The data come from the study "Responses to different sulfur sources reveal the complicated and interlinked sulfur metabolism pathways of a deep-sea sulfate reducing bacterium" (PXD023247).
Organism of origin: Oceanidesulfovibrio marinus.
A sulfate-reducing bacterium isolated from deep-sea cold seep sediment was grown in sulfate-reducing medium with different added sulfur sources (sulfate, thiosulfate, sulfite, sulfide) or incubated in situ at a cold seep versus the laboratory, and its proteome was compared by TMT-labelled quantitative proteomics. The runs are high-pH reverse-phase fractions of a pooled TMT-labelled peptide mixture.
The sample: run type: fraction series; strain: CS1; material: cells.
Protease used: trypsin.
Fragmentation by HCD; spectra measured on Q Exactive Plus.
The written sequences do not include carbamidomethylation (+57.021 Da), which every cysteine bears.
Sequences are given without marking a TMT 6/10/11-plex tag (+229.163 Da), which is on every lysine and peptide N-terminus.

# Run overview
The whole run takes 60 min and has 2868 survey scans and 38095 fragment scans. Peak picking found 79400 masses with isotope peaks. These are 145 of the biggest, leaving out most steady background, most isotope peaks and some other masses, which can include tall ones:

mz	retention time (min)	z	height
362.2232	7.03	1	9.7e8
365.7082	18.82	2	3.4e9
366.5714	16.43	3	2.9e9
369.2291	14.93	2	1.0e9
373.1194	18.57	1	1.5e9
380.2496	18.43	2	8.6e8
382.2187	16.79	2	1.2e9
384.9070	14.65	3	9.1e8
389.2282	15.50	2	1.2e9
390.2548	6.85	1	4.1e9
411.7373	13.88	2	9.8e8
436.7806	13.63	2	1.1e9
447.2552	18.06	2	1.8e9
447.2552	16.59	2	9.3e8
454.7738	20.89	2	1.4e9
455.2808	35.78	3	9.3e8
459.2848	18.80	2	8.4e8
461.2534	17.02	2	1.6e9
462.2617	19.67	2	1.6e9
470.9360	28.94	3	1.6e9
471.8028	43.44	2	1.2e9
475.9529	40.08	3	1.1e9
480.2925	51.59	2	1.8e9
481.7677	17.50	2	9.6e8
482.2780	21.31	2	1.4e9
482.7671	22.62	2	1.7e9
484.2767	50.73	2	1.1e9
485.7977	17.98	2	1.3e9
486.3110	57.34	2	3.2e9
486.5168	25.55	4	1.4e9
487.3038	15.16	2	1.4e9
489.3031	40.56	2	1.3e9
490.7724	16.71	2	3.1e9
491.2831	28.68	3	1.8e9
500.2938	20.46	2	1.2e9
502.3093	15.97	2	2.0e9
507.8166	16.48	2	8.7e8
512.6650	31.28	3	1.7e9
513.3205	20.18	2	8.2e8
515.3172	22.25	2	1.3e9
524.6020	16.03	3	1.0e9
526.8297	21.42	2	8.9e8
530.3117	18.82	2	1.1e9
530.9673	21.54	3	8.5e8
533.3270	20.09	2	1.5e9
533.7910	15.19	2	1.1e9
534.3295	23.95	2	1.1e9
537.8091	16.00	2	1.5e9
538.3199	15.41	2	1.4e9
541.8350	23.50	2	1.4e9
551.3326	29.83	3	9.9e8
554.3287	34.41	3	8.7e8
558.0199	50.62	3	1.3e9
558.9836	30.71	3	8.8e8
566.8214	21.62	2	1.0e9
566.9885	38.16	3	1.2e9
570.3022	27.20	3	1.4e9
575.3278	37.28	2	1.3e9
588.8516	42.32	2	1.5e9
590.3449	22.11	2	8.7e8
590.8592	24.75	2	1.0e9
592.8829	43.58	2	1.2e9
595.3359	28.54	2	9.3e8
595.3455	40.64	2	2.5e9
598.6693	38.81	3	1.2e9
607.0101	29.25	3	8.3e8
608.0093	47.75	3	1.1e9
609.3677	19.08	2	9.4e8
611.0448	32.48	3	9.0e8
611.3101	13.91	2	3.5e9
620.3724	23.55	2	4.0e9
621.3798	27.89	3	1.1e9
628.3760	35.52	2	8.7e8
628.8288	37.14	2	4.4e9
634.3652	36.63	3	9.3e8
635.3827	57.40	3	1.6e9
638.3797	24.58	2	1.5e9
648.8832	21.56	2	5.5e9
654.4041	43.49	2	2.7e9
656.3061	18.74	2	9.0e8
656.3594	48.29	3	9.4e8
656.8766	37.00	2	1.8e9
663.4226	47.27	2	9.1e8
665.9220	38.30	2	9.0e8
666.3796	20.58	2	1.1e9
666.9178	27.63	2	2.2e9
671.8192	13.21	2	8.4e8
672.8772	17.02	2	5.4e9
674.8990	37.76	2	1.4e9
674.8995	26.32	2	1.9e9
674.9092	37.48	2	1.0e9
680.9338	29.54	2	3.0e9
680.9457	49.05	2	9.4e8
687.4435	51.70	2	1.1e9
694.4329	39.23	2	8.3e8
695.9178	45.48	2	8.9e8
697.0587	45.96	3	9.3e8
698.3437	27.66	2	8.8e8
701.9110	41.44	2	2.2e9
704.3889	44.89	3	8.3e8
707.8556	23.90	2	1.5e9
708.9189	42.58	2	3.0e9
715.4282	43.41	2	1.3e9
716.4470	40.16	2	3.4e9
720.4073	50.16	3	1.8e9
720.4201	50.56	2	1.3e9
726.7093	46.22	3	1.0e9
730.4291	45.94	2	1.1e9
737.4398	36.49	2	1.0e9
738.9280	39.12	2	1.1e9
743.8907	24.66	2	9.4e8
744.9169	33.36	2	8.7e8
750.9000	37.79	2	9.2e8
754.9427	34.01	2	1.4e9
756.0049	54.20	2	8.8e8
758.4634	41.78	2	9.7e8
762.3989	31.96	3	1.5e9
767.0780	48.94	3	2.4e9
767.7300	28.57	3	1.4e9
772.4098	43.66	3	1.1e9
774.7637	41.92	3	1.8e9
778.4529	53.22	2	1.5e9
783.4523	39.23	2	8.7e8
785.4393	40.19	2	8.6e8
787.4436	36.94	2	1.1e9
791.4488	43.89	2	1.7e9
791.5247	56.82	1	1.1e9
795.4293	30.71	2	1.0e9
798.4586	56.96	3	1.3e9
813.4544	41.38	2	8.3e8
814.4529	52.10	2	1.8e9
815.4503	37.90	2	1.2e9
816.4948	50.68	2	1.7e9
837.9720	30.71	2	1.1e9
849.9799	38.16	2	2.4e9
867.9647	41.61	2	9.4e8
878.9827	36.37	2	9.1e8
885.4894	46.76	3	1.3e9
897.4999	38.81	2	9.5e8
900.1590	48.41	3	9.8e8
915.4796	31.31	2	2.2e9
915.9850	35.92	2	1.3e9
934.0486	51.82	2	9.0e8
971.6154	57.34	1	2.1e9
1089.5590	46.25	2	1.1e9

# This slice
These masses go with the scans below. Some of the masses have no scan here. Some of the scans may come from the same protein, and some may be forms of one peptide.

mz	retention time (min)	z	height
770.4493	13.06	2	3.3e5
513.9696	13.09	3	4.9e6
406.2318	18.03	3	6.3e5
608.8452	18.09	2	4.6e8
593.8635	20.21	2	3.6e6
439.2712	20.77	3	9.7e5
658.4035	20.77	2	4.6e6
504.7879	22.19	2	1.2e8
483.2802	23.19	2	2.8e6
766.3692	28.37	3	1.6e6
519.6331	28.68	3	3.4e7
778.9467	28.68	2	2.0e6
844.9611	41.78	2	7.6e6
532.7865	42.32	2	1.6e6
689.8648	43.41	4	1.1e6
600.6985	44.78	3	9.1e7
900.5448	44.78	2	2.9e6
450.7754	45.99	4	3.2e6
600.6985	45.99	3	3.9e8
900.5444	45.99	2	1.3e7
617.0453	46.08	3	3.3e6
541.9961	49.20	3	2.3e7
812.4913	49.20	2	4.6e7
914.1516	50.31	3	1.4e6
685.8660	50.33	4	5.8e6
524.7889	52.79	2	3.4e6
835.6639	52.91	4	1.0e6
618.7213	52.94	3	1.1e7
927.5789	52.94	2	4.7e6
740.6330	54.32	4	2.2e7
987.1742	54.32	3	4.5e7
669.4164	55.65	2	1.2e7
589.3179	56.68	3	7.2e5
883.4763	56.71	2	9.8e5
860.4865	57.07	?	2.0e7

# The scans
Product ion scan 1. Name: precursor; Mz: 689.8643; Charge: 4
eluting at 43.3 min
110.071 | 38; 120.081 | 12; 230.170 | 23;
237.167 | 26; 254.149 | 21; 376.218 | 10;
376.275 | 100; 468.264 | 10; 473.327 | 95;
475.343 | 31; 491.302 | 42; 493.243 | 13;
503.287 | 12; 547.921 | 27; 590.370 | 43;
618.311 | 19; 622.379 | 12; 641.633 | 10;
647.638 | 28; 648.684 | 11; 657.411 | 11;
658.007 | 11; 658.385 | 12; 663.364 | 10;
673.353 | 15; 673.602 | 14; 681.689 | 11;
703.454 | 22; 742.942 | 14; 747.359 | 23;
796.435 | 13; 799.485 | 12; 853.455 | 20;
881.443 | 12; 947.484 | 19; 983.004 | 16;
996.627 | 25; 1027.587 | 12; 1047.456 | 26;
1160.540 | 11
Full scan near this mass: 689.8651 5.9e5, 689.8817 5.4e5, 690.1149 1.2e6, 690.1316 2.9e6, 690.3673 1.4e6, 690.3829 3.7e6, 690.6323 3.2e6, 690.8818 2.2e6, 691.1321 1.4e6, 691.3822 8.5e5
Ion assignments: 110.07 -> imm(H), 120.08 -> imm(F), 230.17 -> intact tag, 376.28 -> y1, 491.30 -> y2, 493.24 -> b7++, 547.92 -> b12+++, 590.37 -> y3, 622.38 -> y9++, 647.64 -> b15+++, 703.45 -> y4
Assignment: DSDVTHTPM[Oxidation]FHQIEGLLVDK, probability 90%

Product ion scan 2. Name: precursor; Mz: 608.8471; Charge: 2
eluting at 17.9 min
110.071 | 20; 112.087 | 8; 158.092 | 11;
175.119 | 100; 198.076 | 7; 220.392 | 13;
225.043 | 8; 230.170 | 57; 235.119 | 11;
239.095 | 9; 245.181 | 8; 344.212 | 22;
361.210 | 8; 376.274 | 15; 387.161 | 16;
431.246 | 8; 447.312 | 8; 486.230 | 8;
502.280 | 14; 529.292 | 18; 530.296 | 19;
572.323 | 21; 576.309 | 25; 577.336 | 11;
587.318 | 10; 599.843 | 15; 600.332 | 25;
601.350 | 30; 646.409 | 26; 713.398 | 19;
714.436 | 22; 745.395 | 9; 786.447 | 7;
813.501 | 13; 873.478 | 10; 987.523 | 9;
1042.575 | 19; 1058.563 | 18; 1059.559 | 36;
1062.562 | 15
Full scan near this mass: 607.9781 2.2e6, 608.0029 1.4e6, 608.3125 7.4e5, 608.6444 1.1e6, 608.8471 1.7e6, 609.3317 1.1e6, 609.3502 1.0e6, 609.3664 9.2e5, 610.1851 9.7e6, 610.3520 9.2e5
Ion assignments: 112.09 -> imm(R-NH3), 158.09 -> y1-NH3, 175.12 -> y1, 230.17 -> intact tag, 344.21 -> b1, 387.16 -> y4-NH3, 431.25 -> b2, 486.23 -> y5-NH3, 502.28 -> b3, 599.84 -> prec-H2O++, 600.33 -> prec-NH3++, 601.35 -> b4, 714.44 -> b5, 786.45 -> y8, 813.50 -> b6, 873.48 -> y9, 1042.58 -> b9
Assignment: NSAVIVGGDR, probability 99%

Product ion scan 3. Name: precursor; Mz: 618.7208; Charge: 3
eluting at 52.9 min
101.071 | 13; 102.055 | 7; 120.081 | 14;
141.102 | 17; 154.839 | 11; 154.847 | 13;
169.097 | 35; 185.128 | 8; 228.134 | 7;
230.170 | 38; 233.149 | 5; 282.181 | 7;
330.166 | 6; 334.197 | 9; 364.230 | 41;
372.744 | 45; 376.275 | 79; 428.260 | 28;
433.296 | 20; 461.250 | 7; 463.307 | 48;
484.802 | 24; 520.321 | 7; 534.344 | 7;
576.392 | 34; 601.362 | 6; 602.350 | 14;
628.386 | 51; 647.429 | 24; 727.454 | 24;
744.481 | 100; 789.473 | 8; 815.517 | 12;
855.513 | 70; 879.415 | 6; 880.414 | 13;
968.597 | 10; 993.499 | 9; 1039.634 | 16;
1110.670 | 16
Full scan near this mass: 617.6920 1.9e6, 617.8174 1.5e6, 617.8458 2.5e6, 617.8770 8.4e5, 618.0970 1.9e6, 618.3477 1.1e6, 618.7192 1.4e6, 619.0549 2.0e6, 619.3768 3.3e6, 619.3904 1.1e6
Ion assignments: 101.07 -> imm(Q), 141.10 -> AP-CO internal, 169.10 -> AP internal, 185.13 -> LA internal, 228.13 -> VQ internal, 230.17 -> intact tag, 282.18 -> PAL internal, 364.23 -> y5-NH3++, 372.74 -> y5++, 376.28 -> y1, 463.31 -> y2, 576.39 -> y3, 628.39 -> b4, 647.43 -> y4, 727.45 -> b5, 744.48 -> y5, 815.52 -> y6, 855.51 -> b6, 968.60 -> b7, 1039.63 -> b8, 1110.67 -> b9
Assignment: LLGDVQLAAPALSK, probability 99%

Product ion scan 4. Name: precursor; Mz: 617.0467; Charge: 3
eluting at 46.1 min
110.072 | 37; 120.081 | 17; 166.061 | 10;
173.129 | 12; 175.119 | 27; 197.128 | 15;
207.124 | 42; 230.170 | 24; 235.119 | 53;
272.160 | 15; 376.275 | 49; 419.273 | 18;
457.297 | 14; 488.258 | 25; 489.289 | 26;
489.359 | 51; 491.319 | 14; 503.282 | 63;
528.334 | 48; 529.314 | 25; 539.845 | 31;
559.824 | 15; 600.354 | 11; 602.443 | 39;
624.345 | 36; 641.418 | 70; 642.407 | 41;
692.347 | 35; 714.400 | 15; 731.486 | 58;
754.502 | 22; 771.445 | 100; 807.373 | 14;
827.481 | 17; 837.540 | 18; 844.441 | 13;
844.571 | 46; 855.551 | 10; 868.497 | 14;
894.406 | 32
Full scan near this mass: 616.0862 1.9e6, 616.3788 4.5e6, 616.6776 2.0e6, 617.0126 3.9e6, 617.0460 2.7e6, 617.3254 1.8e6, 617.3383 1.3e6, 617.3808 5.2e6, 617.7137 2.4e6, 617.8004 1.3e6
Ion assignments: 110.07 -> imm(H), 207.12 -> PH-CO internal, 230.17 -> intact tag, 235.12 -> PH internal, 376.28 -> y1, 489.36 -> y2, 491.32 -> y6++, 503.28 -> b7++, 529.31 -> b3, 539.85 -> y7++, 559.82 -> b8++, 602.44 -> y3, 624.35 -> b9++, 642.41 -> b4, 731.49 -> y4, 771.45 -> b5, 844.57 -> y5, 868.50 -> b6
Assignment: DLALEPHLEIIK, probability 99%

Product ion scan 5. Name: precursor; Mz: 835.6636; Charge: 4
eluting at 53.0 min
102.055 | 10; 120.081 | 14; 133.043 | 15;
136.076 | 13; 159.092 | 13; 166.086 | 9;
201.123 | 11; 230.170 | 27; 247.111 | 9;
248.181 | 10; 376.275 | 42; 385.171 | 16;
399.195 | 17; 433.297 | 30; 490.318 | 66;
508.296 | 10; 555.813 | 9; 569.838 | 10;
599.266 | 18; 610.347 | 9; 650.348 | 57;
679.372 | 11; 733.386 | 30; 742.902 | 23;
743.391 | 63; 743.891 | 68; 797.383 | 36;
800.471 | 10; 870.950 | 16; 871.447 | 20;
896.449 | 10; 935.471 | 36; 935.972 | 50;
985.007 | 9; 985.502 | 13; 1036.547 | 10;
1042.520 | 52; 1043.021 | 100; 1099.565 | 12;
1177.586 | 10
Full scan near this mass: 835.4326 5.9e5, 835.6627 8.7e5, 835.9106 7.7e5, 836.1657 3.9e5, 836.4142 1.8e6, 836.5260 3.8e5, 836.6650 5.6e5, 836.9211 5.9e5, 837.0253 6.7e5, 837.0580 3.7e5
Ion assignments: 102.06 -> imm(E), 120.08 -> imm(F), 133.04 -> imm(C(cam)), 201.12 -> IS internal, 230.17 -> intact tag, 247.11 -> VM[Oxidation] internal, 376.28 -> y1, 385.17 -> EPSA internal, 399.20 -> y5++, 433.30 -> y2, 490.32 -> y3, 599.27 -> PSAEVD internal, 650.35 -> y4, 733.39 -> y5-CH4SO, 743.39 -> b10++, 743.89 -> b10++ M+1, 797.38 -> y5, 870.95 -> b13++, 871.45 -> b13++ M+1, 896.45 -> y6, 935.47 -> b14++, 935.97 -> b14++ M+1, 985.01 -> b15++, 985.50 -> b15++ M+1, 1042.52 -> b16++, 1043.02 -> b16++ M+1
Assignment: FRPSFFPFTEPSAEVDISCVM[Oxidation]CGGK, probability 90%

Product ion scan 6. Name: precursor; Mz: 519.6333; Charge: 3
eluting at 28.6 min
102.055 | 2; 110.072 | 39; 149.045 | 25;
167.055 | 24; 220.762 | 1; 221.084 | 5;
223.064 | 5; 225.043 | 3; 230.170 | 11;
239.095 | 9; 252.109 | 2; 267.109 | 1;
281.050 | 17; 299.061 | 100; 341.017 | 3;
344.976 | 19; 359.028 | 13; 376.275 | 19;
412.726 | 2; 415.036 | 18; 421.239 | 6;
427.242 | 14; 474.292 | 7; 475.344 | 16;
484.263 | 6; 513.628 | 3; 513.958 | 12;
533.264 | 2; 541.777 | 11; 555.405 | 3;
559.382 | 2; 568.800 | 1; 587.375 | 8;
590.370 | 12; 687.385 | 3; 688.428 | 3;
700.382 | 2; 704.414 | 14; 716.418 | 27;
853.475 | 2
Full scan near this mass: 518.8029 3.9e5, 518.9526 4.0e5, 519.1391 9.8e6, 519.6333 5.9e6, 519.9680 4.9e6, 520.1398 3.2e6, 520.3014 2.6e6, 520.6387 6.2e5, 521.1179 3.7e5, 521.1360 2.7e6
Ion assignments: 102.06 -> imm(E), 110.07 -> imm(H), 230.17 -> intact tag, 252.11 -> HN internal, 267.11 -> EH internal, 376.28 -> y1, 412.73 -> y5-NH3++, 421.24 -> y5++, 427.24 -> b5++, 474.29 -> b2, 475.34 -> y2, 484.26 -> b6++, 513.63 -> prec-H2O+++, 513.96 -> prec-NH3+++, 533.26 -> b7-NH3++, 541.78 -> b7++, 559.38 -> a3, 587.38 -> b3, 590.37 -> y3, 687.39 -> y4-NH3, 704.41 -> y4, 716.42 -> b4, 853.48 -> b5
Assignment: PFLEHNDVK, probability 99%

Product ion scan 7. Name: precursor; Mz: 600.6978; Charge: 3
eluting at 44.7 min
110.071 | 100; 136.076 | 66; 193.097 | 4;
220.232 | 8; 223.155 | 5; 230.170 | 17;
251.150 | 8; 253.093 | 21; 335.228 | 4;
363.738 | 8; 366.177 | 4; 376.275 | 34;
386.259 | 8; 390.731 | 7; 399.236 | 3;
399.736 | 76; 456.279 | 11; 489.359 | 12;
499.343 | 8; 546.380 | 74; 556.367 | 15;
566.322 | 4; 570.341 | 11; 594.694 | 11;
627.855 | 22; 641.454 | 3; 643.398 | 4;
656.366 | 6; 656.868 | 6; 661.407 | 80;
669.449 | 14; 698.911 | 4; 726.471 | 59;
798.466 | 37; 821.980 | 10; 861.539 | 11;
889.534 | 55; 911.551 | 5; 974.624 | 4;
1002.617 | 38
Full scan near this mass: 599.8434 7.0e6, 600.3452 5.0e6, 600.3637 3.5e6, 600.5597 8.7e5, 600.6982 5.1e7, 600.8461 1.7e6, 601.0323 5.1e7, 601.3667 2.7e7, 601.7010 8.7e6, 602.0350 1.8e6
Ion assignments: 110.07 -> imm(H), 136.08 -> imm(Y), 223.16 -> LH-CO internal, 230.17 -> intact tag, 251.15 -> LH internal, 253.09 -> HN[Deamidated] internal, 366.18 -> LHN[Deamidated] internal, 376.28 -> y1, 386.26 -> b2, 399.74 -> y5++, 456.28 -> y6++, 489.36 -> y2, 499.34 -> b3, 546.38 -> y3, 556.37 -> b4, 566.32 -> y8++, 570.34 -> b9++, 594.69 -> prec-H2O+++, 627.86 -> b10++, 641.45 -> a5, 643.40 -> y4-H2O, 656.37 -> b11++, 656.87 -> b11++ M+1, 661.41 -> y4, 669.45 -> b5, 726.47 -> b6, 798.47 -> y5, 861.54 -> a7, 889.53 -> b7, 911.55 -> y6, 974.62 -> a8, 1002.62 -> b8
Assignment: GVLGLGYLHN[Deamidated]GLK, probability 99%

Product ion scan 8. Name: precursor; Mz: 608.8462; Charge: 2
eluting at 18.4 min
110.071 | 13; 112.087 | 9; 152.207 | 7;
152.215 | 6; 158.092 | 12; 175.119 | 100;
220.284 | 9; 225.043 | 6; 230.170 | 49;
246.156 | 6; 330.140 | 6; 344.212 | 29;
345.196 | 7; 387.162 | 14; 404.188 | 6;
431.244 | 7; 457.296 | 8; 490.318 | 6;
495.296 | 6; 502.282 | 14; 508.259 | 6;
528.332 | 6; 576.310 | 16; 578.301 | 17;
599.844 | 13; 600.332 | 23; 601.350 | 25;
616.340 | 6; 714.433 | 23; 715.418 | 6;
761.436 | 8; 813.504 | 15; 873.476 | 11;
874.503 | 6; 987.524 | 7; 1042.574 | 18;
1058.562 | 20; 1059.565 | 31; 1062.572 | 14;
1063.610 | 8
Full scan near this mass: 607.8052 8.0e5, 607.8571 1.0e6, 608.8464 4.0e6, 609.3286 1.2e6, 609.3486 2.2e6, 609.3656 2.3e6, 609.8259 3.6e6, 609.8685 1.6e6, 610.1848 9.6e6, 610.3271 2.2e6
The same precursor as scan 2. The peaks in common include scan 2's b2, b3, b4, b5, b6, b9, y1 and y9.
Ion assignments: 112.09 -> imm(R-NH3), 158.09 -> y1-NH3, 175.12 -> y1, 230.17 -> intact tag, 330.14 -> y3-NH3, 344.21 -> b1, 387.16 -> y4-NH3, 404.19 -> y4, 431.24 -> b2, 502.28 -> b3, 599.84 -> prec-H2O++, 600.33 -> prec-NH3++, 601.35 -> b4, 616.34 -> y6, 714.43 -> b5, 813.50 -> b6, 873.48 -> y9, 1042.57 -> b9
Assignment: NSAVIVGGDR, probability 99%

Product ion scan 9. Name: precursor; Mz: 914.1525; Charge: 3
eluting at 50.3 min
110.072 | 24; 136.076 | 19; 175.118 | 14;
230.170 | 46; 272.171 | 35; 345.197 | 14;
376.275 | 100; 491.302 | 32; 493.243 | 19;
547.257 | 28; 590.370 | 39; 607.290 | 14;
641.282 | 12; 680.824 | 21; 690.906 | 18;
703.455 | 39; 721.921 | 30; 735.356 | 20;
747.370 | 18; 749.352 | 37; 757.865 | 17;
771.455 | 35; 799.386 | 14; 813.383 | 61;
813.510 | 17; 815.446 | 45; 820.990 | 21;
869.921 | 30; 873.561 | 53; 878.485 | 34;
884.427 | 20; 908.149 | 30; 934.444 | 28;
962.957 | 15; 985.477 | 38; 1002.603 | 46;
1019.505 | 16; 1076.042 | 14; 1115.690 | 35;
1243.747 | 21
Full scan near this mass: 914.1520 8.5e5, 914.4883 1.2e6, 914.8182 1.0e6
Against scan 1, this peptide measures about 15.99 Da lighter. Recurring here: that scan's b7++, y1, y2, y3 and y4.
Ion assignments: 110.07 -> imm(H), 230.17 -> intact tag, 345.20 -> b1, 376.28 -> y1, 491.30 -> y2, 493.24 -> b7++, 547.26 -> b3, 590.37 -> y3, 607.29 -> b9++, 641.28 -> PMFHQ internal, 680.82 -> b10++, 690.91 -> y10++, 703.46 -> y4, 747.37 -> b5, 749.35 -> b11++, 813.38 -> b12++, 869.92 -> b13++, 873.56 -> y6, 878.49 -> y13++, 884.43 -> b6, 908.15 -> prec-H2O+++, 934.44 -> b14++, 962.96 -> b15++, 985.48 -> b7, 1002.60 -> y7, 1019.51 -> b16++, 1076.04 -> b17++, 1115.69 -> y8, 1243.75 -> y9
Assignment: DSDVTHTPMFHQIEGLLVDK, probability 99%

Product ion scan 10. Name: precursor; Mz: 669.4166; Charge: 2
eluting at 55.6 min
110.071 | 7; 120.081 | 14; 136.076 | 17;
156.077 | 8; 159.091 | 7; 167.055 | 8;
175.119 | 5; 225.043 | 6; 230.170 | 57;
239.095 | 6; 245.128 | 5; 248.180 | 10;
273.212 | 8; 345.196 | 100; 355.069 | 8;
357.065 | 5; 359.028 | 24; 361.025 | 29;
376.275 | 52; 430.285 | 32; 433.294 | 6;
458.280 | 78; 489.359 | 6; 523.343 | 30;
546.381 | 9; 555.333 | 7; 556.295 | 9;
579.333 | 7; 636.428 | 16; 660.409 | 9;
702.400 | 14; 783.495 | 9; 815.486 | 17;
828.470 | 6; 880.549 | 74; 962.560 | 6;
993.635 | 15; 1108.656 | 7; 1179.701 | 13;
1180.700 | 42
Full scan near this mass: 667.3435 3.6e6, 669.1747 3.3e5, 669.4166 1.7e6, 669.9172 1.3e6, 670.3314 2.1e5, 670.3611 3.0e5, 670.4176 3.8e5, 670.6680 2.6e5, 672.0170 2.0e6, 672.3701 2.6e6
Ion assignments: 120.08 -> imm(F), 230.17 -> intact tag, 245.13 -> PF internal, 345.20 -> b1, 376.28 -> y1, 430.29 -> a2, 458.28 -> b2, 523.34 -> y2, 555.33 -> b3, 636.43 -> y3, 660.41 -> prec-H2O++, 702.40 -> b4, 783.50 -> y4, 815.49 -> b5, 880.55 -> y5, 962.56 -> b6, 993.64 -> y6
Assignment: DLPFLFK, probability 99%

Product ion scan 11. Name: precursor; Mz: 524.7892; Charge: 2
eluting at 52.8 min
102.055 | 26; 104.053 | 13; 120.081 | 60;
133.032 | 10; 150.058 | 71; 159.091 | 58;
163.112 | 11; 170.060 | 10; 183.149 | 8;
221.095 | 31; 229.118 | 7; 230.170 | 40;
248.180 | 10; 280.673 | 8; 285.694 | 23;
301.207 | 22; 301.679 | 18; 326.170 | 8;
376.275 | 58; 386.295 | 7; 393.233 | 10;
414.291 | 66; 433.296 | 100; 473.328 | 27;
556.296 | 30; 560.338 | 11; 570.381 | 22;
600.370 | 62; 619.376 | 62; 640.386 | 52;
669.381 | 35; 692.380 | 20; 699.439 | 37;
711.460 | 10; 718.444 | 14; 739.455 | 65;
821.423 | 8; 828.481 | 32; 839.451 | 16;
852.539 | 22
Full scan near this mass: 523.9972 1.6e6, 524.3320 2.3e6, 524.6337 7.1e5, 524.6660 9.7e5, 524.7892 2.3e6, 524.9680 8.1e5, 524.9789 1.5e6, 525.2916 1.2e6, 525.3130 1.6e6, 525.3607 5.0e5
Ion assignments: 102.06 -> imm(E), 104.05 -> imm(M), 150.06 -> y1, 159.09 -> imm(W), 221.10 -> y2, 230.17 -> intact tag, 301.21 -> b1, 386.30 -> a2, 414.29 -> b2, 600.37 -> b3, 699.44 -> b4, 828.48 -> b5
Assignment: ALWVEAM, probability 99%

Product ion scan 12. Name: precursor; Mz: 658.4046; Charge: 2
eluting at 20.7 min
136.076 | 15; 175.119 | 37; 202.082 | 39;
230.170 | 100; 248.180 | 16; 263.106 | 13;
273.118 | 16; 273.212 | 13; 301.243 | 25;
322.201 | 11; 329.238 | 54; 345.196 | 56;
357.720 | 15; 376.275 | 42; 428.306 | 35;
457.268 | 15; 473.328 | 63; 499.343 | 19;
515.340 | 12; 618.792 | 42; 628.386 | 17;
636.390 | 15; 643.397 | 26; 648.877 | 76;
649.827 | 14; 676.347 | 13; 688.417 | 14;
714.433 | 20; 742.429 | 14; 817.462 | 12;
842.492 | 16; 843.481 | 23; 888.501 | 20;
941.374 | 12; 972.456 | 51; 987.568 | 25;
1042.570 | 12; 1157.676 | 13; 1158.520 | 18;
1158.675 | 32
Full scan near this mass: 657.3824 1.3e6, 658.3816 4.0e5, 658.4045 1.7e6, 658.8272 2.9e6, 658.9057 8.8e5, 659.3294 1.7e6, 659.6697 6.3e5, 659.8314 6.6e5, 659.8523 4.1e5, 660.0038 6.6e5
Ion assignments: 230.17 -> intact tag, 301.24 -> a1, 329.24 -> b1, 376.28 -> y1, 428.31 -> b2, 473.33 -> y2, 499.34 -> b3, 628.39 -> b4, 688.42 -> y4, 714.43 -> a5, 742.43 -> b5, 817.46 -> y5, 843.48 -> b6, 888.50 -> y6, 987.57 -> y7
Assignment: VVAENTPK, probability 99%

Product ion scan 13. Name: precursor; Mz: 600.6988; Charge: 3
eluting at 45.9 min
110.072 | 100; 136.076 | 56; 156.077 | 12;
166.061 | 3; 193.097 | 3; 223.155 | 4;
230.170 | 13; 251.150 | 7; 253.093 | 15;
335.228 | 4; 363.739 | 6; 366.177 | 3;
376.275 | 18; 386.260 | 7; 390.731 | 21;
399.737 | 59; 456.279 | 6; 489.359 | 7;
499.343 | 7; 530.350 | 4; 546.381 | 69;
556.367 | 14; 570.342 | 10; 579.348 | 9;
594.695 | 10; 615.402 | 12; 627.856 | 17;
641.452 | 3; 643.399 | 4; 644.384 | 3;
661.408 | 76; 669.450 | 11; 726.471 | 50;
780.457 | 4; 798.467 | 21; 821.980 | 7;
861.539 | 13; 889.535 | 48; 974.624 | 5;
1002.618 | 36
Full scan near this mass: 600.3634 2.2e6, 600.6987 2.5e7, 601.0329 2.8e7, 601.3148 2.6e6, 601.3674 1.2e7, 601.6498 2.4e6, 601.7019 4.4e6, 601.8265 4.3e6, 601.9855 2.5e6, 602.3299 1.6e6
The same precursor as scan 7. Shared peaks include scan 7's b10++, y1, y2, y3, y4, y5, y5++ and y6++.
Ion assignments: 110.07 -> imm(H), 136.08 -> imm(Y), 223.16 -> LH-CO internal, 230.17 -> intact tag, 251.15 -> LH internal, 253.09 -> HN[Deamidated] internal, 366.18 -> LHN[Deamidated] internal, 376.28 -> y1, 386.26 -> b2, 399.74 -> y5++, 456.28 -> y6++, 489.36 -> y2, 499.34 -> b3, 546.38 -> y3, 556.37 -> b4, 570.34 -> b9++, 594.70 -> prec-H2O+++, 627.86 -> b10++, 641.45 -> a5, 643.40 -> y4-H2O, 644.38 -> y4-NH3, 661.41 -> y4, 669.45 -> b5, 726.47 -> b6, 798.47 -> y5, 861.54 -> a7, 889.54 -> b7, 974.62 -> a8, 1002.62 -> b8
Assignment: GVLGLGYLHN[Deamidated]GLK, probability 99%

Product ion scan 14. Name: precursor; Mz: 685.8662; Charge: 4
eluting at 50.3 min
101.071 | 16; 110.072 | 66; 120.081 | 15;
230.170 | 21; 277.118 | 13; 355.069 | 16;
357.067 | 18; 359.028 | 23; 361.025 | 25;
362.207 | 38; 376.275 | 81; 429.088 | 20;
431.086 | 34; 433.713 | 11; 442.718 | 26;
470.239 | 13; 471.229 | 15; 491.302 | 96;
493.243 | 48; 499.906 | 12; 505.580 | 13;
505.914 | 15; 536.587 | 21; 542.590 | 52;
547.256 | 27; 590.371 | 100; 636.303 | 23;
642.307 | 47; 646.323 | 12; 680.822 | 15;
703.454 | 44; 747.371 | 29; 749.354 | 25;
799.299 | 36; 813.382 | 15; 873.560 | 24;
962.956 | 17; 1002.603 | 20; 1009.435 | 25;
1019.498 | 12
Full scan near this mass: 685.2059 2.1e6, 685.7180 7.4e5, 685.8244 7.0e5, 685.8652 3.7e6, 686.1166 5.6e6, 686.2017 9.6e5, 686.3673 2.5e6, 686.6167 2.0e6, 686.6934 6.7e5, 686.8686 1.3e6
The same neutral mass as scan 9, at another charge and at about the same time. Recurring here: scan 9's b15++, b16++, y1, y2, y3, y4, y6 and y7.
Ion assignments: 101.07 -> imm(Q), 110.07 -> imm(H), 120.08 -> imm(F), 230.17 -> intact tag, 376.28 -> y1, 433.71 -> b6-H2O++, 442.72 -> b6++, 491.30 -> y2, 493.24 -> b7++, 499.91 -> b11+++, 542.59 -> b12+++, 547.26 -> b3, 590.37 -> y3, 642.31 -> b15+++, 646.32 -> b4, 680.82 -> b10++, 703.45 -> y4, 747.37 -> b5, 749.35 -> b11++, 813.38 -> b12++, 873.56 -> y6, 962.96 -> b15++, 1002.60 -> y7, 1019.50 -> b16++
Assignment: DSDVTHTPMFHQIEGLLVDK, probability 99%

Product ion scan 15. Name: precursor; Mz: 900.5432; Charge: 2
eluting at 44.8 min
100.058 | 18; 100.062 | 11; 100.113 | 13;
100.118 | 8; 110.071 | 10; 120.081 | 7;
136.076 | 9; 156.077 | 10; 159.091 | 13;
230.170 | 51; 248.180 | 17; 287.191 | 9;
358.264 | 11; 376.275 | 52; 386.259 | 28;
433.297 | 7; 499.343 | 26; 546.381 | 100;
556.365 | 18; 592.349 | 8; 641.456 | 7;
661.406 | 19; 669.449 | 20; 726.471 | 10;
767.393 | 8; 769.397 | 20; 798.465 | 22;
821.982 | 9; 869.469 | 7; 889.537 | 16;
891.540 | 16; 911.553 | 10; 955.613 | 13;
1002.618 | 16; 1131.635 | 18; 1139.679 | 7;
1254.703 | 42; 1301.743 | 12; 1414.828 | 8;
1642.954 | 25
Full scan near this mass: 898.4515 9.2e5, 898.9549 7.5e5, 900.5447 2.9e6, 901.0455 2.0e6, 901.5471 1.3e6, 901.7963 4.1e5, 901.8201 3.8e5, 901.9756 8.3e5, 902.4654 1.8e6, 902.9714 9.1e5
The same neutral mass as scan 7, at another charge and at about the same time. Shared peaks include scan 7's b6, b7, b8, y1, y3, y4, y5 and y6.
Ion assignments: 110.07 -> imm(H), 136.08 -> imm(Y), 230.17 -> intact tag, 287.19 -> b1, 358.26 -> a2, 376.28 -> y1, 386.26 -> b2, 499.34 -> b3, 546.38 -> y3, 556.37 -> b4, 641.46 -> a5, 661.41 -> y4, 669.45 -> b5, 726.47 -> b6, 798.47 -> y5, 889.54 -> b7, 891.54 -> prec-H2O++, 911.55 -> y6, 1002.62 -> b8, 1131.64 -> y8, 1139.68 -> b9, 1254.70 -> b10, 1301.74 -> y10, 1414.83 -> y11
Assignment: GVLGLGYLHN[Deamidated]GLK, probability 99%

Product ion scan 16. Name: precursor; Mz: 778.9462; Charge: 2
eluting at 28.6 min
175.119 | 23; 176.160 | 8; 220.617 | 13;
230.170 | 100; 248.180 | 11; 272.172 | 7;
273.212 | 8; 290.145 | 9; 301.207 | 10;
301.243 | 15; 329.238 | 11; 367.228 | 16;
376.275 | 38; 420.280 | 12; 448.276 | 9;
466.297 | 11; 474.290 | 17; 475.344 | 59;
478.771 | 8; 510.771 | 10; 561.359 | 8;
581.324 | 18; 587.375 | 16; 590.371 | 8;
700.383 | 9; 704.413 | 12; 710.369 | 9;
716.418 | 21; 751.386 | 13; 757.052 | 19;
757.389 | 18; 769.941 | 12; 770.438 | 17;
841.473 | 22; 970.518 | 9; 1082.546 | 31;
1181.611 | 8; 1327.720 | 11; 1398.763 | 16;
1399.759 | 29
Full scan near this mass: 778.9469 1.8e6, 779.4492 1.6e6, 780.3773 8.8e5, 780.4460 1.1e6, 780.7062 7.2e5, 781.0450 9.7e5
Same neutral mass as scan 6, at another charge and at about the same time. Shared peaks include scan 6's b2, b3, b4, y1, y2, y3 and y4.
Ion assignments: 230.17 -> intact tag, 376.28 -> y1, 474.29 -> b2, 475.34 -> y2, 587.38 -> b3, 590.37 -> y3, 704.41 -> y4, 716.42 -> b4, 769.94 -> prec-H2O++, 770.44 -> prec-NH3++, 841.47 -> y5, 970.52 -> y6, 1082.55 -> b7, 1181.61 -> b8
Assignment: PFLEHNDVK, probability 99%

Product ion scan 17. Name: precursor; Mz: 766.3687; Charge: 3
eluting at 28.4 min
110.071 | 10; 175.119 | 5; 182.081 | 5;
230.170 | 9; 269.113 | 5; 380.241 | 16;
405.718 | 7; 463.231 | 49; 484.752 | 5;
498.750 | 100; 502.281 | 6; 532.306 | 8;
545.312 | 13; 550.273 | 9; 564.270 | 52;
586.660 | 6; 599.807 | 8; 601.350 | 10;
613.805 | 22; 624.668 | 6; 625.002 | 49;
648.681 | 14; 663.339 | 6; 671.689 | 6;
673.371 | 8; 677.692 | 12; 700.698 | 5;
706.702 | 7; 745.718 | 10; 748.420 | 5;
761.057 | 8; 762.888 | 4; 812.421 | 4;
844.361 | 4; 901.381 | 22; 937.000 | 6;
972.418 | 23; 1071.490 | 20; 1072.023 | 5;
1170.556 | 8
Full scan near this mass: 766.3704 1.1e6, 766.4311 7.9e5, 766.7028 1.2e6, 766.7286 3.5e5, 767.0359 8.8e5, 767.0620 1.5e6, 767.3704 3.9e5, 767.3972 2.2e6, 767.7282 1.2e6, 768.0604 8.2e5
Ion assignments: 110.07 -> imm(H), 175.12 -> y1, 230.17 -> intact tag, 405.72 -> b5++, 463.23 -> b6++, 498.75 -> b7++, 545.31 -> b3, 564.27 -> b8++, 613.81 -> b9++, 663.34 -> b10++, 673.37 -> b4, 844.36 -> y8, 901.38 -> y9, 972.42 -> y10, 1071.49 -> y11, 1170.56 -> y12
Assignment: LSDQHDAMVVAGSGSMYSGR, probability 99%

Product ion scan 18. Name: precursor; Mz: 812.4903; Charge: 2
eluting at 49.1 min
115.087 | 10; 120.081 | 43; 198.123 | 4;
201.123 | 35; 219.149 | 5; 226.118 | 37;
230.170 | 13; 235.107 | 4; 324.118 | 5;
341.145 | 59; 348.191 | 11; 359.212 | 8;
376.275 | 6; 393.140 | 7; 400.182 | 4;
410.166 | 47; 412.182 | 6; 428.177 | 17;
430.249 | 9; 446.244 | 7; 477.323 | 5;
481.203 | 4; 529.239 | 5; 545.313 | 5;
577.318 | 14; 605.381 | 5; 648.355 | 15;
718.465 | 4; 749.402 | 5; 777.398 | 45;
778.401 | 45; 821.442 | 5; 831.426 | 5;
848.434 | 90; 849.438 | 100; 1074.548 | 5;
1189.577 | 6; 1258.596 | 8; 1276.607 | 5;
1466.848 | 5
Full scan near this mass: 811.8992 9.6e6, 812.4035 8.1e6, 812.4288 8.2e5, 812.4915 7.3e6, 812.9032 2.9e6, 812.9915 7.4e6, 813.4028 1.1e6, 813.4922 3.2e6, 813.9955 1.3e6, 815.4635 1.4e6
Ion assignments: 120.08 -> imm(F), 230.17 -> intact tag, 376.28 -> y1, 446.24 -> b2, 477.32 -> y2, 545.31 -> b3, 605.38 -> y3, 718.47 -> y4
Assignment: SEVFTLLQTK, probability 75%

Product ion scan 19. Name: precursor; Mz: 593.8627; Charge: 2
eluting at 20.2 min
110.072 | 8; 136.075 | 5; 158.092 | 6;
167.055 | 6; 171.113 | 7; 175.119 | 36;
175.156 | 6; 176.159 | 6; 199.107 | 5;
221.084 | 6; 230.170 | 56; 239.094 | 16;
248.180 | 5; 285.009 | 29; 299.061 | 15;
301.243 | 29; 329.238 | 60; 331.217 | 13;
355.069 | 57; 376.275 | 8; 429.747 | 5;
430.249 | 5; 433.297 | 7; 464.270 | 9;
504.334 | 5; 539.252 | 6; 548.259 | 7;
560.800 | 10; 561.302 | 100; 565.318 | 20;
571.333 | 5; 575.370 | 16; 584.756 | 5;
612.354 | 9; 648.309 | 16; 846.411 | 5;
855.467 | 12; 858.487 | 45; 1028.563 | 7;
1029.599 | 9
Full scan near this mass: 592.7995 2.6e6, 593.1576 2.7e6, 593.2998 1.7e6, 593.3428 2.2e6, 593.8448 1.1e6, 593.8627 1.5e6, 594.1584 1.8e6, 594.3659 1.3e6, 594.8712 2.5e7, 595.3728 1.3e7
Ion assignments: 230.17 -> intact tag, 301.24 -> a1, 329.24 -> b1, 376.28 -> y1, 429.75 -> y7++, 430.25 -> y7++ M+1, 433.30 -> y2, 504.33 -> y3, 575.37 -> y4, 612.35 -> b4, 858.49 -> y7
Assignment: VPADAAGK, probability 85%

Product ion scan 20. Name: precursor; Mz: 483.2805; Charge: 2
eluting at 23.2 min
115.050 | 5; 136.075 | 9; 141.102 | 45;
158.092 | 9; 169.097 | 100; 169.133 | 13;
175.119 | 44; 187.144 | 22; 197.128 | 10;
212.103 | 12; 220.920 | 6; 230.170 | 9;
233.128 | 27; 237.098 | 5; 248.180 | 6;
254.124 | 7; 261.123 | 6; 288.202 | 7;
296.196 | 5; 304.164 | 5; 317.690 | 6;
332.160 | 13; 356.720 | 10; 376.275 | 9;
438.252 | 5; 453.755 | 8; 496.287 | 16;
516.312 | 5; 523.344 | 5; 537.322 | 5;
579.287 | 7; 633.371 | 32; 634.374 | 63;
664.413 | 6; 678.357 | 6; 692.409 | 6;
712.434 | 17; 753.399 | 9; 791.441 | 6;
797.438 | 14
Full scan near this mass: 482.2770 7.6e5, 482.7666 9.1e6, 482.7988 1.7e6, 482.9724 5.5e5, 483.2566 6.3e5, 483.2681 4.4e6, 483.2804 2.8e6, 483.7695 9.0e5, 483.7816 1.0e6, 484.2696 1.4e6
Ion assignments: none
Assignment: no peptide assigned

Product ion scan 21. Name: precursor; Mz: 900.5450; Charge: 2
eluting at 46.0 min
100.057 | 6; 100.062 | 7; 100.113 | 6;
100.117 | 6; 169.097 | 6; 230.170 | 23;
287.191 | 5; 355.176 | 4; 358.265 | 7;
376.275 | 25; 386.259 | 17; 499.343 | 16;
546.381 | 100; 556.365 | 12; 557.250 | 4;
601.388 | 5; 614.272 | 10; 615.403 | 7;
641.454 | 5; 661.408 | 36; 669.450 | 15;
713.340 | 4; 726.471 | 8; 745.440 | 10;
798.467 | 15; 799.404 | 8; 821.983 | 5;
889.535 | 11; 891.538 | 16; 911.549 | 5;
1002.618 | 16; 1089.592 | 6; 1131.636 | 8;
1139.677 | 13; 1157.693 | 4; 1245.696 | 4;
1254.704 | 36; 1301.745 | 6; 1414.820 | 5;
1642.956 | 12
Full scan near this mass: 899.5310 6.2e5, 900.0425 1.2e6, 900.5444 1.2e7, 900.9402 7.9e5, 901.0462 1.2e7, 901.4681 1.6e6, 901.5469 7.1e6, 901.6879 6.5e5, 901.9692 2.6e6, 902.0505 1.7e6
Same neutral mass as scan 13, in a different charge state and at about the same time. Recurring here: that scan's b5, b6, b7, b8, y1, y3, y4 and y5.
Ion assignments: 230.17 -> intact tag, 287.19 -> b1, 358.27 -> a2, 376.28 -> y1, 386.26 -> b2, 499.34 -> b3, 546.38 -> y3, 556.37 -> b4, 641.45 -> a5, 661.41 -> y4, 669.45 -> b5, 726.47 -> b6, 798.47 -> y5, 889.54 -> b7, 891.54 -> prec-H2O++, 911.55 -> y6, 1002.62 -> b8, 1131.64 -> y8, 1139.68 -> b9, 1254.70 -> b10, 1301.75 -> y10, 1414.82 -> y11
Assignment: GVLGLGYLHN[Deamidated]GLK, probability 99%

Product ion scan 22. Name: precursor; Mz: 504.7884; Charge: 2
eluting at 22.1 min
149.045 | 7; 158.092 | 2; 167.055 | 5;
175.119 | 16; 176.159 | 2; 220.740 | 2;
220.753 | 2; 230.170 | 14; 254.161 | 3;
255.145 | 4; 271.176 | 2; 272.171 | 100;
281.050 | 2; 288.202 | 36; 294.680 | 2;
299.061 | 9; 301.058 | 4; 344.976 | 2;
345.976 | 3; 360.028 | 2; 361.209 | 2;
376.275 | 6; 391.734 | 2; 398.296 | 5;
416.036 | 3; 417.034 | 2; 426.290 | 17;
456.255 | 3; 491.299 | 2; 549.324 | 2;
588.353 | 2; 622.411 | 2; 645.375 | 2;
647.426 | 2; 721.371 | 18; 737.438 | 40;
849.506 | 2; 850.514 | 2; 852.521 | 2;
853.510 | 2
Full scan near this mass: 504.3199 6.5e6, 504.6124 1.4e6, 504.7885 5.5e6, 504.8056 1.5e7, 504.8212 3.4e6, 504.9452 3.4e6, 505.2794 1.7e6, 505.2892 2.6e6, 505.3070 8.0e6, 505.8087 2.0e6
Ion assignments: none
Assignment: unknown

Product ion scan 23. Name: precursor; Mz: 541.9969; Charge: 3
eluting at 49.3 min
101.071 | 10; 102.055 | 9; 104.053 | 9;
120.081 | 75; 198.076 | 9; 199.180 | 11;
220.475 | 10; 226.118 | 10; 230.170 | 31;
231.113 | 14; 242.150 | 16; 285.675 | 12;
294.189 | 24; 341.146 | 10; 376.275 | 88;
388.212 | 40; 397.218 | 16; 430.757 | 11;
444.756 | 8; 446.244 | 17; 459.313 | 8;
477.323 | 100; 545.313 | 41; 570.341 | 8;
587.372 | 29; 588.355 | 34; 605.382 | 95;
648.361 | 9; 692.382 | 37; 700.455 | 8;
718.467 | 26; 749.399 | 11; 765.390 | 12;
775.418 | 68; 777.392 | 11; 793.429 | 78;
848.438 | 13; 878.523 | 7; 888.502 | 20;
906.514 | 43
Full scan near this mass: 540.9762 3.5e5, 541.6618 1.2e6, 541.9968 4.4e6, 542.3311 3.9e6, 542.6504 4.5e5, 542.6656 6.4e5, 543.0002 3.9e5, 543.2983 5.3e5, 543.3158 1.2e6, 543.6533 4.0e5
Ion assignments: 101.07 -> imm(Q), 102.06 -> imm(E), 120.08 -> imm(F), 230.17 -> intact tag, 242.15 -> LQ internal, 294.19 -> y3-H2O++, 376.28 -> y1, 446.24 -> b2, 459.31 -> y2-H2O, 477.32 -> y2, 545.31 -> b3, 587.37 -> y3-H2O, 588.36 -> y3-NH3, 605.38 -> y3, 692.38 -> b4, 700.46 -> y4-H2O, 718.47 -> y4, 775.42 -> b5-H2O, 793.43 -> b5, 878.52 -> a6, 888.50 -> b6-H2O, 906.51 -> b6
Assignment: SEVFTLLQTK, probability 99%

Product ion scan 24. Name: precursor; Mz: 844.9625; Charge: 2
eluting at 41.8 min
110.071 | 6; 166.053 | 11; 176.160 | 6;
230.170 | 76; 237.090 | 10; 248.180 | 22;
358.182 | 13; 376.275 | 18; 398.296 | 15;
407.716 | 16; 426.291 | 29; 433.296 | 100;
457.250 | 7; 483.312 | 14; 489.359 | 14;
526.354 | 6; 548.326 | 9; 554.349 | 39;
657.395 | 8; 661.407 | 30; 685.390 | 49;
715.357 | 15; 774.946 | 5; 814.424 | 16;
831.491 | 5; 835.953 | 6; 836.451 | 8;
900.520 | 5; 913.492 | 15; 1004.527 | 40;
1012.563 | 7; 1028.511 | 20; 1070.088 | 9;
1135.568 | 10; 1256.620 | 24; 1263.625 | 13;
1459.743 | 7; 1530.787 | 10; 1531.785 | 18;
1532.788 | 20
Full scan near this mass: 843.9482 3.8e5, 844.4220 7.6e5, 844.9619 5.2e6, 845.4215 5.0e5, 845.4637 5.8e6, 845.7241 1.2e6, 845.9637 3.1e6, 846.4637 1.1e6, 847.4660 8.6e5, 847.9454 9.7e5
Ion assignments: 230.17 -> intact tag, 376.28 -> y1, 398.30 -> a2, 426.29 -> b2, 433.30 -> y2, 483.31 -> b3, 526.35 -> a4, 548.33 -> y3, 554.35 -> b4, 657.40 -> a5, 661.41 -> y4, 685.39 -> b5, 835.95 -> prec-H2O++, 836.45 -> prec-NH3++, 1004.53 -> y7, 1028.51 -> b8, 1135.57 -> y8, 1256.62 -> b10, 1263.63 -> y10
Assignment: PVGAMPMDIDGK, probability 99%

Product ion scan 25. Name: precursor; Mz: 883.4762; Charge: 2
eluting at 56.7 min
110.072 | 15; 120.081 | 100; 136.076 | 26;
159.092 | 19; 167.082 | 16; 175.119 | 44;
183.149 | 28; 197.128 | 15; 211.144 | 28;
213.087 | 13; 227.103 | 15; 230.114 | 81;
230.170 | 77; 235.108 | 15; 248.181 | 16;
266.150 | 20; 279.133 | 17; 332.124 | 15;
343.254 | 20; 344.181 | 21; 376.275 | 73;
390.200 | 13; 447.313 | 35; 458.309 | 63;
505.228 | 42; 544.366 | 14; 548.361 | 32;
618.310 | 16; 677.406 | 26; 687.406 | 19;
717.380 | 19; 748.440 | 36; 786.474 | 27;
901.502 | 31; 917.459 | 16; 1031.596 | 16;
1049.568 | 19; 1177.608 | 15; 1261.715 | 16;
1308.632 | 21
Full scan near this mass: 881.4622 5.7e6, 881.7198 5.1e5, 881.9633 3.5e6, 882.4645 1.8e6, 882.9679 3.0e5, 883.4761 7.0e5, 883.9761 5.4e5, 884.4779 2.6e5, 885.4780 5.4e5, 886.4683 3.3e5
Ion assignments: 136.08 -> imm(Y), 175.12 -> y1, 230.17 -> intact tag, 390.20 -> b1, 458.31 -> y4, 505.23 -> b2, 618.31 -> b3, 717.38 -> b4, 917.46 -> b6, 1049.57 -> y9, 1261.72 -> y11, 1308.63 -> b9
Assignment: CDLVAEIYDVAIR, probability 99%

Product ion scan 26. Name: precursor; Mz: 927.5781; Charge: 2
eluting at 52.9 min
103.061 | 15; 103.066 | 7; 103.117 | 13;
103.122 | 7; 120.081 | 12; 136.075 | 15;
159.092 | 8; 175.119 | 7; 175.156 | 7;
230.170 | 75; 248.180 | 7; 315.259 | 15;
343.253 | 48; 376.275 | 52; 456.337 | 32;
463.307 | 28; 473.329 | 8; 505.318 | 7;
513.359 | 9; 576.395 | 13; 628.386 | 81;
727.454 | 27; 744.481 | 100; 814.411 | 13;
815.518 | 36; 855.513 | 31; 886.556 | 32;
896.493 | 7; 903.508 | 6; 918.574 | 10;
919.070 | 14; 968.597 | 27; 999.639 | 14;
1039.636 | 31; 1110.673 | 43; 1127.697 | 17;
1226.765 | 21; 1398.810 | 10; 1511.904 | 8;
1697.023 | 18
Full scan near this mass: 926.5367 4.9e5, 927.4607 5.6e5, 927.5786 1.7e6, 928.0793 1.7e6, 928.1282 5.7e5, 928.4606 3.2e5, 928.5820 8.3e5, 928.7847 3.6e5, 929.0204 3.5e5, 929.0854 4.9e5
The same neutral mass as scan 3, in a different charge state and at about the same time. Recurring here: scan 3's b7, b8, b9, y1, y2, y3, y5 and y6.
Ion assignments: 230.17 -> intact tag, 315.26 -> a1, 343.25 -> b1, 376.28 -> y1, 456.34 -> b2, 463.31 -> y2, 513.36 -> b3, 576.40 -> y3, 628.39 -> b4, 727.45 -> b5, 744.48 -> y5, 815.52 -> y6, 855.51 -> b6, 886.56 -> y7, 918.57 -> prec-H2O++, 919.07 -> prec-NH3++, 968.60 -> b7, 999.64 -> y8, 1039.64 -> b8, 1110.67 -> b9, 1127.70 -> y9, 1226.77 -> y10, 1398.81 -> y12, 1511.90 -> y13
Assignment: LLGDVQLAAPALSK, probability 99%

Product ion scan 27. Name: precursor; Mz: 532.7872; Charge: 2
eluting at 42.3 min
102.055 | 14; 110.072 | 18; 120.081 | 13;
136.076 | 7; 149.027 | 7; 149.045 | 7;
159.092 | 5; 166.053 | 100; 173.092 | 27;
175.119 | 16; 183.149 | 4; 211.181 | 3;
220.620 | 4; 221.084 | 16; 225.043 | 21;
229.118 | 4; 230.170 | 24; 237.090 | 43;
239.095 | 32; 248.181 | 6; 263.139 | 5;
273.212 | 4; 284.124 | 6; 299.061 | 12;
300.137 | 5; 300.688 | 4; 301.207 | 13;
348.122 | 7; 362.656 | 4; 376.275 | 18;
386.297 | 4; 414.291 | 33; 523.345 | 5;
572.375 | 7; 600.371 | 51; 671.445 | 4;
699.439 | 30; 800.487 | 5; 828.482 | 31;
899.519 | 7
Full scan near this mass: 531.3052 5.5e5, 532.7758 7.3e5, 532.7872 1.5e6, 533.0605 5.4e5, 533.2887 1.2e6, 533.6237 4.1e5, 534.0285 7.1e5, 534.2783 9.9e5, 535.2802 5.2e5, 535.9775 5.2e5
Relative to scan 11, the neutral mass is about 16.00 Da heavier. Shared peaks include that scan's b1, b2, b3, b4 and b5. Shifted by that mass: scan 11's y1 to 166.05, y2 to 237.09.
Ion assignments: 102.06 -> imm(E), 159.09 -> imm(W), 166.05 -> y1, 173.09 -> y2-CH4SO, 229.12 -> VE internal, 230.17 -> intact tag, 237.09 -> y2, 273.21 -> a1, 301.21 -> b1, 348.12 -> y3-H2O, 386.30 -> a2, 414.29 -> b2, 572.38 -> a3, 600.37 -> b3, 671.45 -> a4, 699.44 -> b4, 800.49 -> a5, 828.48 -> b5, 899.52 -> b6
Assignment: ALWVEAM[Oxidation], probability 99%

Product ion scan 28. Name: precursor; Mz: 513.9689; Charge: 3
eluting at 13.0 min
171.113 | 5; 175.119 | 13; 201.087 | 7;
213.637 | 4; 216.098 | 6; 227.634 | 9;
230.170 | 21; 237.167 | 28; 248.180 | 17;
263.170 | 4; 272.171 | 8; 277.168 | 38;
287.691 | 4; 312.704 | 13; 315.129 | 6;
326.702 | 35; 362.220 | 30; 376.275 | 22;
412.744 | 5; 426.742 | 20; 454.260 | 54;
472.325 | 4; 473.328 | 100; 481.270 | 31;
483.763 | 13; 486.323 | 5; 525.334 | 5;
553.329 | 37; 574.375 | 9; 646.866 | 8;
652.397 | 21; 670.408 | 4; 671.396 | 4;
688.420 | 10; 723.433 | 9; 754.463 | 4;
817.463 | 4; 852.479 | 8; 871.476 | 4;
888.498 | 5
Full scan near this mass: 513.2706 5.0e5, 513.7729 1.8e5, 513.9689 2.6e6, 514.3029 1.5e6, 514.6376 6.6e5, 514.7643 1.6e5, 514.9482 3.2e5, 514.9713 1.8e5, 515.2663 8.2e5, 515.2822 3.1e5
Compared with scan 12, this peptide measures about 224.09 Da heavier. Recurring here: scan 12's y1, y2, y4, y5 and y6. Shifted by that mass: scan 12's b1 to 553.33 (b3 here), b2 to 652.40 (b4 here), b3 to 723.43 (b5 here), b4 to 852.48 (b6 here).
Ion assignments: 171.11 -> VA internal, 201.09 -> AE internal, 216.10 -> NT internal, 227.63 -> b2++, 230.17 -> intact tag, 237.17 -> y2++, 277.17 -> b3++, 287.69 -> y3++, 315.13 -> AEN internal, 326.70 -> b4++, 362.22 -> b5++, 376.28 -> y1, 426.74 -> b6++, 454.26 -> b2, 473.33 -> y2, 483.76 -> b7++, 525.33 -> a3, 553.33 -> b3, 574.38 -> y3, 652.40 -> b4, 670.41 -> y4-H2O, 671.40 -> y4-NH3, 688.42 -> y4, 723.43 -> b5, 817.46 -> y5, 852.48 -> b6, 871.48 -> y6-NH3, 888.50 -> y6
Assignment: SHVVAENTPK, probability 99%

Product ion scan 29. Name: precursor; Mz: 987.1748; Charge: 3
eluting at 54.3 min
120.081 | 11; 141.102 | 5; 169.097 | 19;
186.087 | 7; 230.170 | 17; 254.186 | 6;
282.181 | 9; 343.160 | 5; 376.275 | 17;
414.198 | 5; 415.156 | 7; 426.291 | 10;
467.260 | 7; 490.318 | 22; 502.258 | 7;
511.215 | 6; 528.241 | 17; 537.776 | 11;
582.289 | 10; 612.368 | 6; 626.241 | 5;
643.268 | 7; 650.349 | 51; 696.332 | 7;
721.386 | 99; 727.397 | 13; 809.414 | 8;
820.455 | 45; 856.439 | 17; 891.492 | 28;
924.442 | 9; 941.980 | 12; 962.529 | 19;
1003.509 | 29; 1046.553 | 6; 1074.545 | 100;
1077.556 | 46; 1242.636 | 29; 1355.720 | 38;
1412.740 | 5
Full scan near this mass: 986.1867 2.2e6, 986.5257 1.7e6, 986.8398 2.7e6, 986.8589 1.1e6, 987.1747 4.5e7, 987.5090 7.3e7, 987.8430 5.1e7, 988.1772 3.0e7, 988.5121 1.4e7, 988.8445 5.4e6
Ion assignments: 120.08 -> imm(F), 141.10 -> AP-CO internal, 169.10 -> AP internal, 186.09 -> GQ internal, 230.17 -> intact tag, 282.18 -> PAI internal, 343.16 -> DNI internal, 376.28 -> y1, 414.20 -> IGQD internal, 415.16 -> GQDN internal, 426.29 -> b2, 467.26 -> PAIGQ internal, 490.32 -> y2, 582.29 -> PAIGQD internal, 612.37 -> b3, 650.35 -> y3, 721.39 -> y4, 727.40 -> b4, 820.46 -> y5, 856.44 -> b5, 891.49 -> y6, 962.53 -> y7, 1003.51 -> b6, 1046.55 -> a7, 1074.55 -> b7, 1077.56 -> y8, 1242.64 -> b9, 1355.72 -> b10, 1412.74 -> b11
Assignment: PVWDEFAPAIGQDNIDAAVACNK, probability 99%

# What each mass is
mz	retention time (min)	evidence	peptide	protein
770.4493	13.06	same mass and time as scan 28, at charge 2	SHVVAENTPK	C4-dicarboxylate ABC transporter (A0A6P1ZQB6)
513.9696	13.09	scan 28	SHVVAENTPK	C4-dicarboxylate ABC transporter (A0A6P1ZQB6)
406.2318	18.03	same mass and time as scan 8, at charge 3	NSAVIVGGDR	Phosphotransacetylase family protein (A0A6P1ZLQ5)
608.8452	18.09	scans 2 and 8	NSAVIVGGDR	Phosphotransacetylase family protein (A0A6P1ZLQ5)
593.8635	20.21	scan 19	VPADAAGK	C4-dicarboxylate ABC transporter (A0A6P1ZQB6)
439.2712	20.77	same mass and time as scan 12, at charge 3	VVAENTPK	C4-dicarboxylate ABC transporter (A0A6P1ZQB6)
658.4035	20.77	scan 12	VVAENTPK	C4-dicarboxylate ABC transporter (A0A6P1ZQB6)
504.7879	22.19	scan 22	unassigned	-
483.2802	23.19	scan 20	unassigned	-
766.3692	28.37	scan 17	LSDQHDAMVVAGSGSMYSGR	Phosphotransacetylase family protein (A0A6P1ZLQ5)
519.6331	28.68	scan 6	PFLEHNDVK	Phosphotransacetylase family protein (A0A6P1ZLQ5)
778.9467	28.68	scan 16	PFLEHNDVK	Phosphotransacetylase family protein (A0A6P1ZLQ5)
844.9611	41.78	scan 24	PVGAMPMDIDGK	Phosphotransacetylase family protein (A0A6P1ZLQ5)
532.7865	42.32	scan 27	ALWVEAM[Oxidation]	C4-dicarboxylate ABC transporter (A0A6P1ZQB6)
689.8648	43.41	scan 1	DSDVTHTPM[Oxidation]FHQIEGLLVDK	pheS
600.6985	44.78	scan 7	GVLGLGYLHN[Deamidated]GLK	C4-dicarboxylate ABC transporter (A0A6P1ZQB6)
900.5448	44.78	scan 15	GVLGLGYLHN[Deamidated]GLK	C4-dicarboxylate ABC transporter (A0A6P1ZQB6)
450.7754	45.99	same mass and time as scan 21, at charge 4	GVLGLGYLHN[Deamidated]GLK	C4-dicarboxylate ABC transporter (A0A6P1ZQB6)
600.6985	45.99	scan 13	GVLGLGYLHN[Deamidated]GLK	C4-dicarboxylate ABC transporter (A0A6P1ZQB6)
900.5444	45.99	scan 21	GVLGLGYLHN[Deamidated]GLK	C4-dicarboxylate ABC transporter (A0A6P1ZQB6)
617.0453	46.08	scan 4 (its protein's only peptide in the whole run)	DLALEPHLEIIK	EAL domain-containing protein (A0A6P1ZMG8) (rests on one peptide)
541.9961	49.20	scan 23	SEVFTLLQTK	C4-dicarboxylate ABC transporter (A0A6P1ZQB6)
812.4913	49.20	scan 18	SEVFTLLQTK (uncertain)	C4-dicarboxylate ABC transporter (A0A6P1ZQB6), if the peptide is right
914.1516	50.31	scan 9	DSDVTHTPMFHQIEGLLVDK	pheS
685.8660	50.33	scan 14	DSDVTHTPMFHQIEGLLVDK	pheS
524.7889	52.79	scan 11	ALWVEAM	C4-dicarboxylate ABC transporter (A0A6P1ZQB6)
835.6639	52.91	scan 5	FRPSFFPFTEPSAEVDISCVM[Oxidation]CGGK	pheS
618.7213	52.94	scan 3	LLGDVQLAAPALSK	C4-dicarboxylate ABC transporter (A0A6P1ZQB6)
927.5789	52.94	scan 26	LLGDVQLAAPALSK	C4-dicarboxylate ABC transporter (A0A6P1ZQB6)
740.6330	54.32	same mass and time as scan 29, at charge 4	PVWDEFAPAIGQDNIDAAVACNK	C4-dicarboxylate ABC transporter (A0A6P1ZQB6)
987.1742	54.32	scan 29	PVWDEFAPAIGQDNIDAAVACNK	C4-dicarboxylate ABC transporter (A0A6P1ZQB6)
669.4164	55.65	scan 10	DLPFLFK	C4-dicarboxylate ABC transporter (A0A6P1ZQB6)
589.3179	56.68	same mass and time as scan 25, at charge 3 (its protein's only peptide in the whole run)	CDLVAEIYDVAIR	doeA (rests on one peptide)
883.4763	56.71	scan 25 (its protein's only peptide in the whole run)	CDLVAEIYDVAIR	doeA (rests on one peptide)
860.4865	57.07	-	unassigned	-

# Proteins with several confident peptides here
- Scans 1, 5, 9 and 14: 2 peptides of Phenylalanine--tRNA ligase alpha subunit (pheS, A0ABX6NIE3). These scans cover residues 201-220 and 247-271 of its 348 residues.
- Scans 2, 6, 8, 16, 17 and 24: 4 peptides of Phosphotransacetylase family protein (DQK91_02045, A0A6P1ZLQ5). These scans cover residues 39-50, 104-123, 188-196 and 256-265 of its 354 residues.
- Scans 3, 7, 10, 11, 12, 13, 15, 19, 21, 23, 26, 27, 28 and 29: 9 peptides of C4-dicarboxylate ABC transporter (DQK91_02275, A0A6P1ZQB6). These scans cover residues 33-42, 82-95, 107-113, 138-150, 160-167, 194-203, 300-306 and 308-330 of its 330 residues. Scan 18 may belong here too.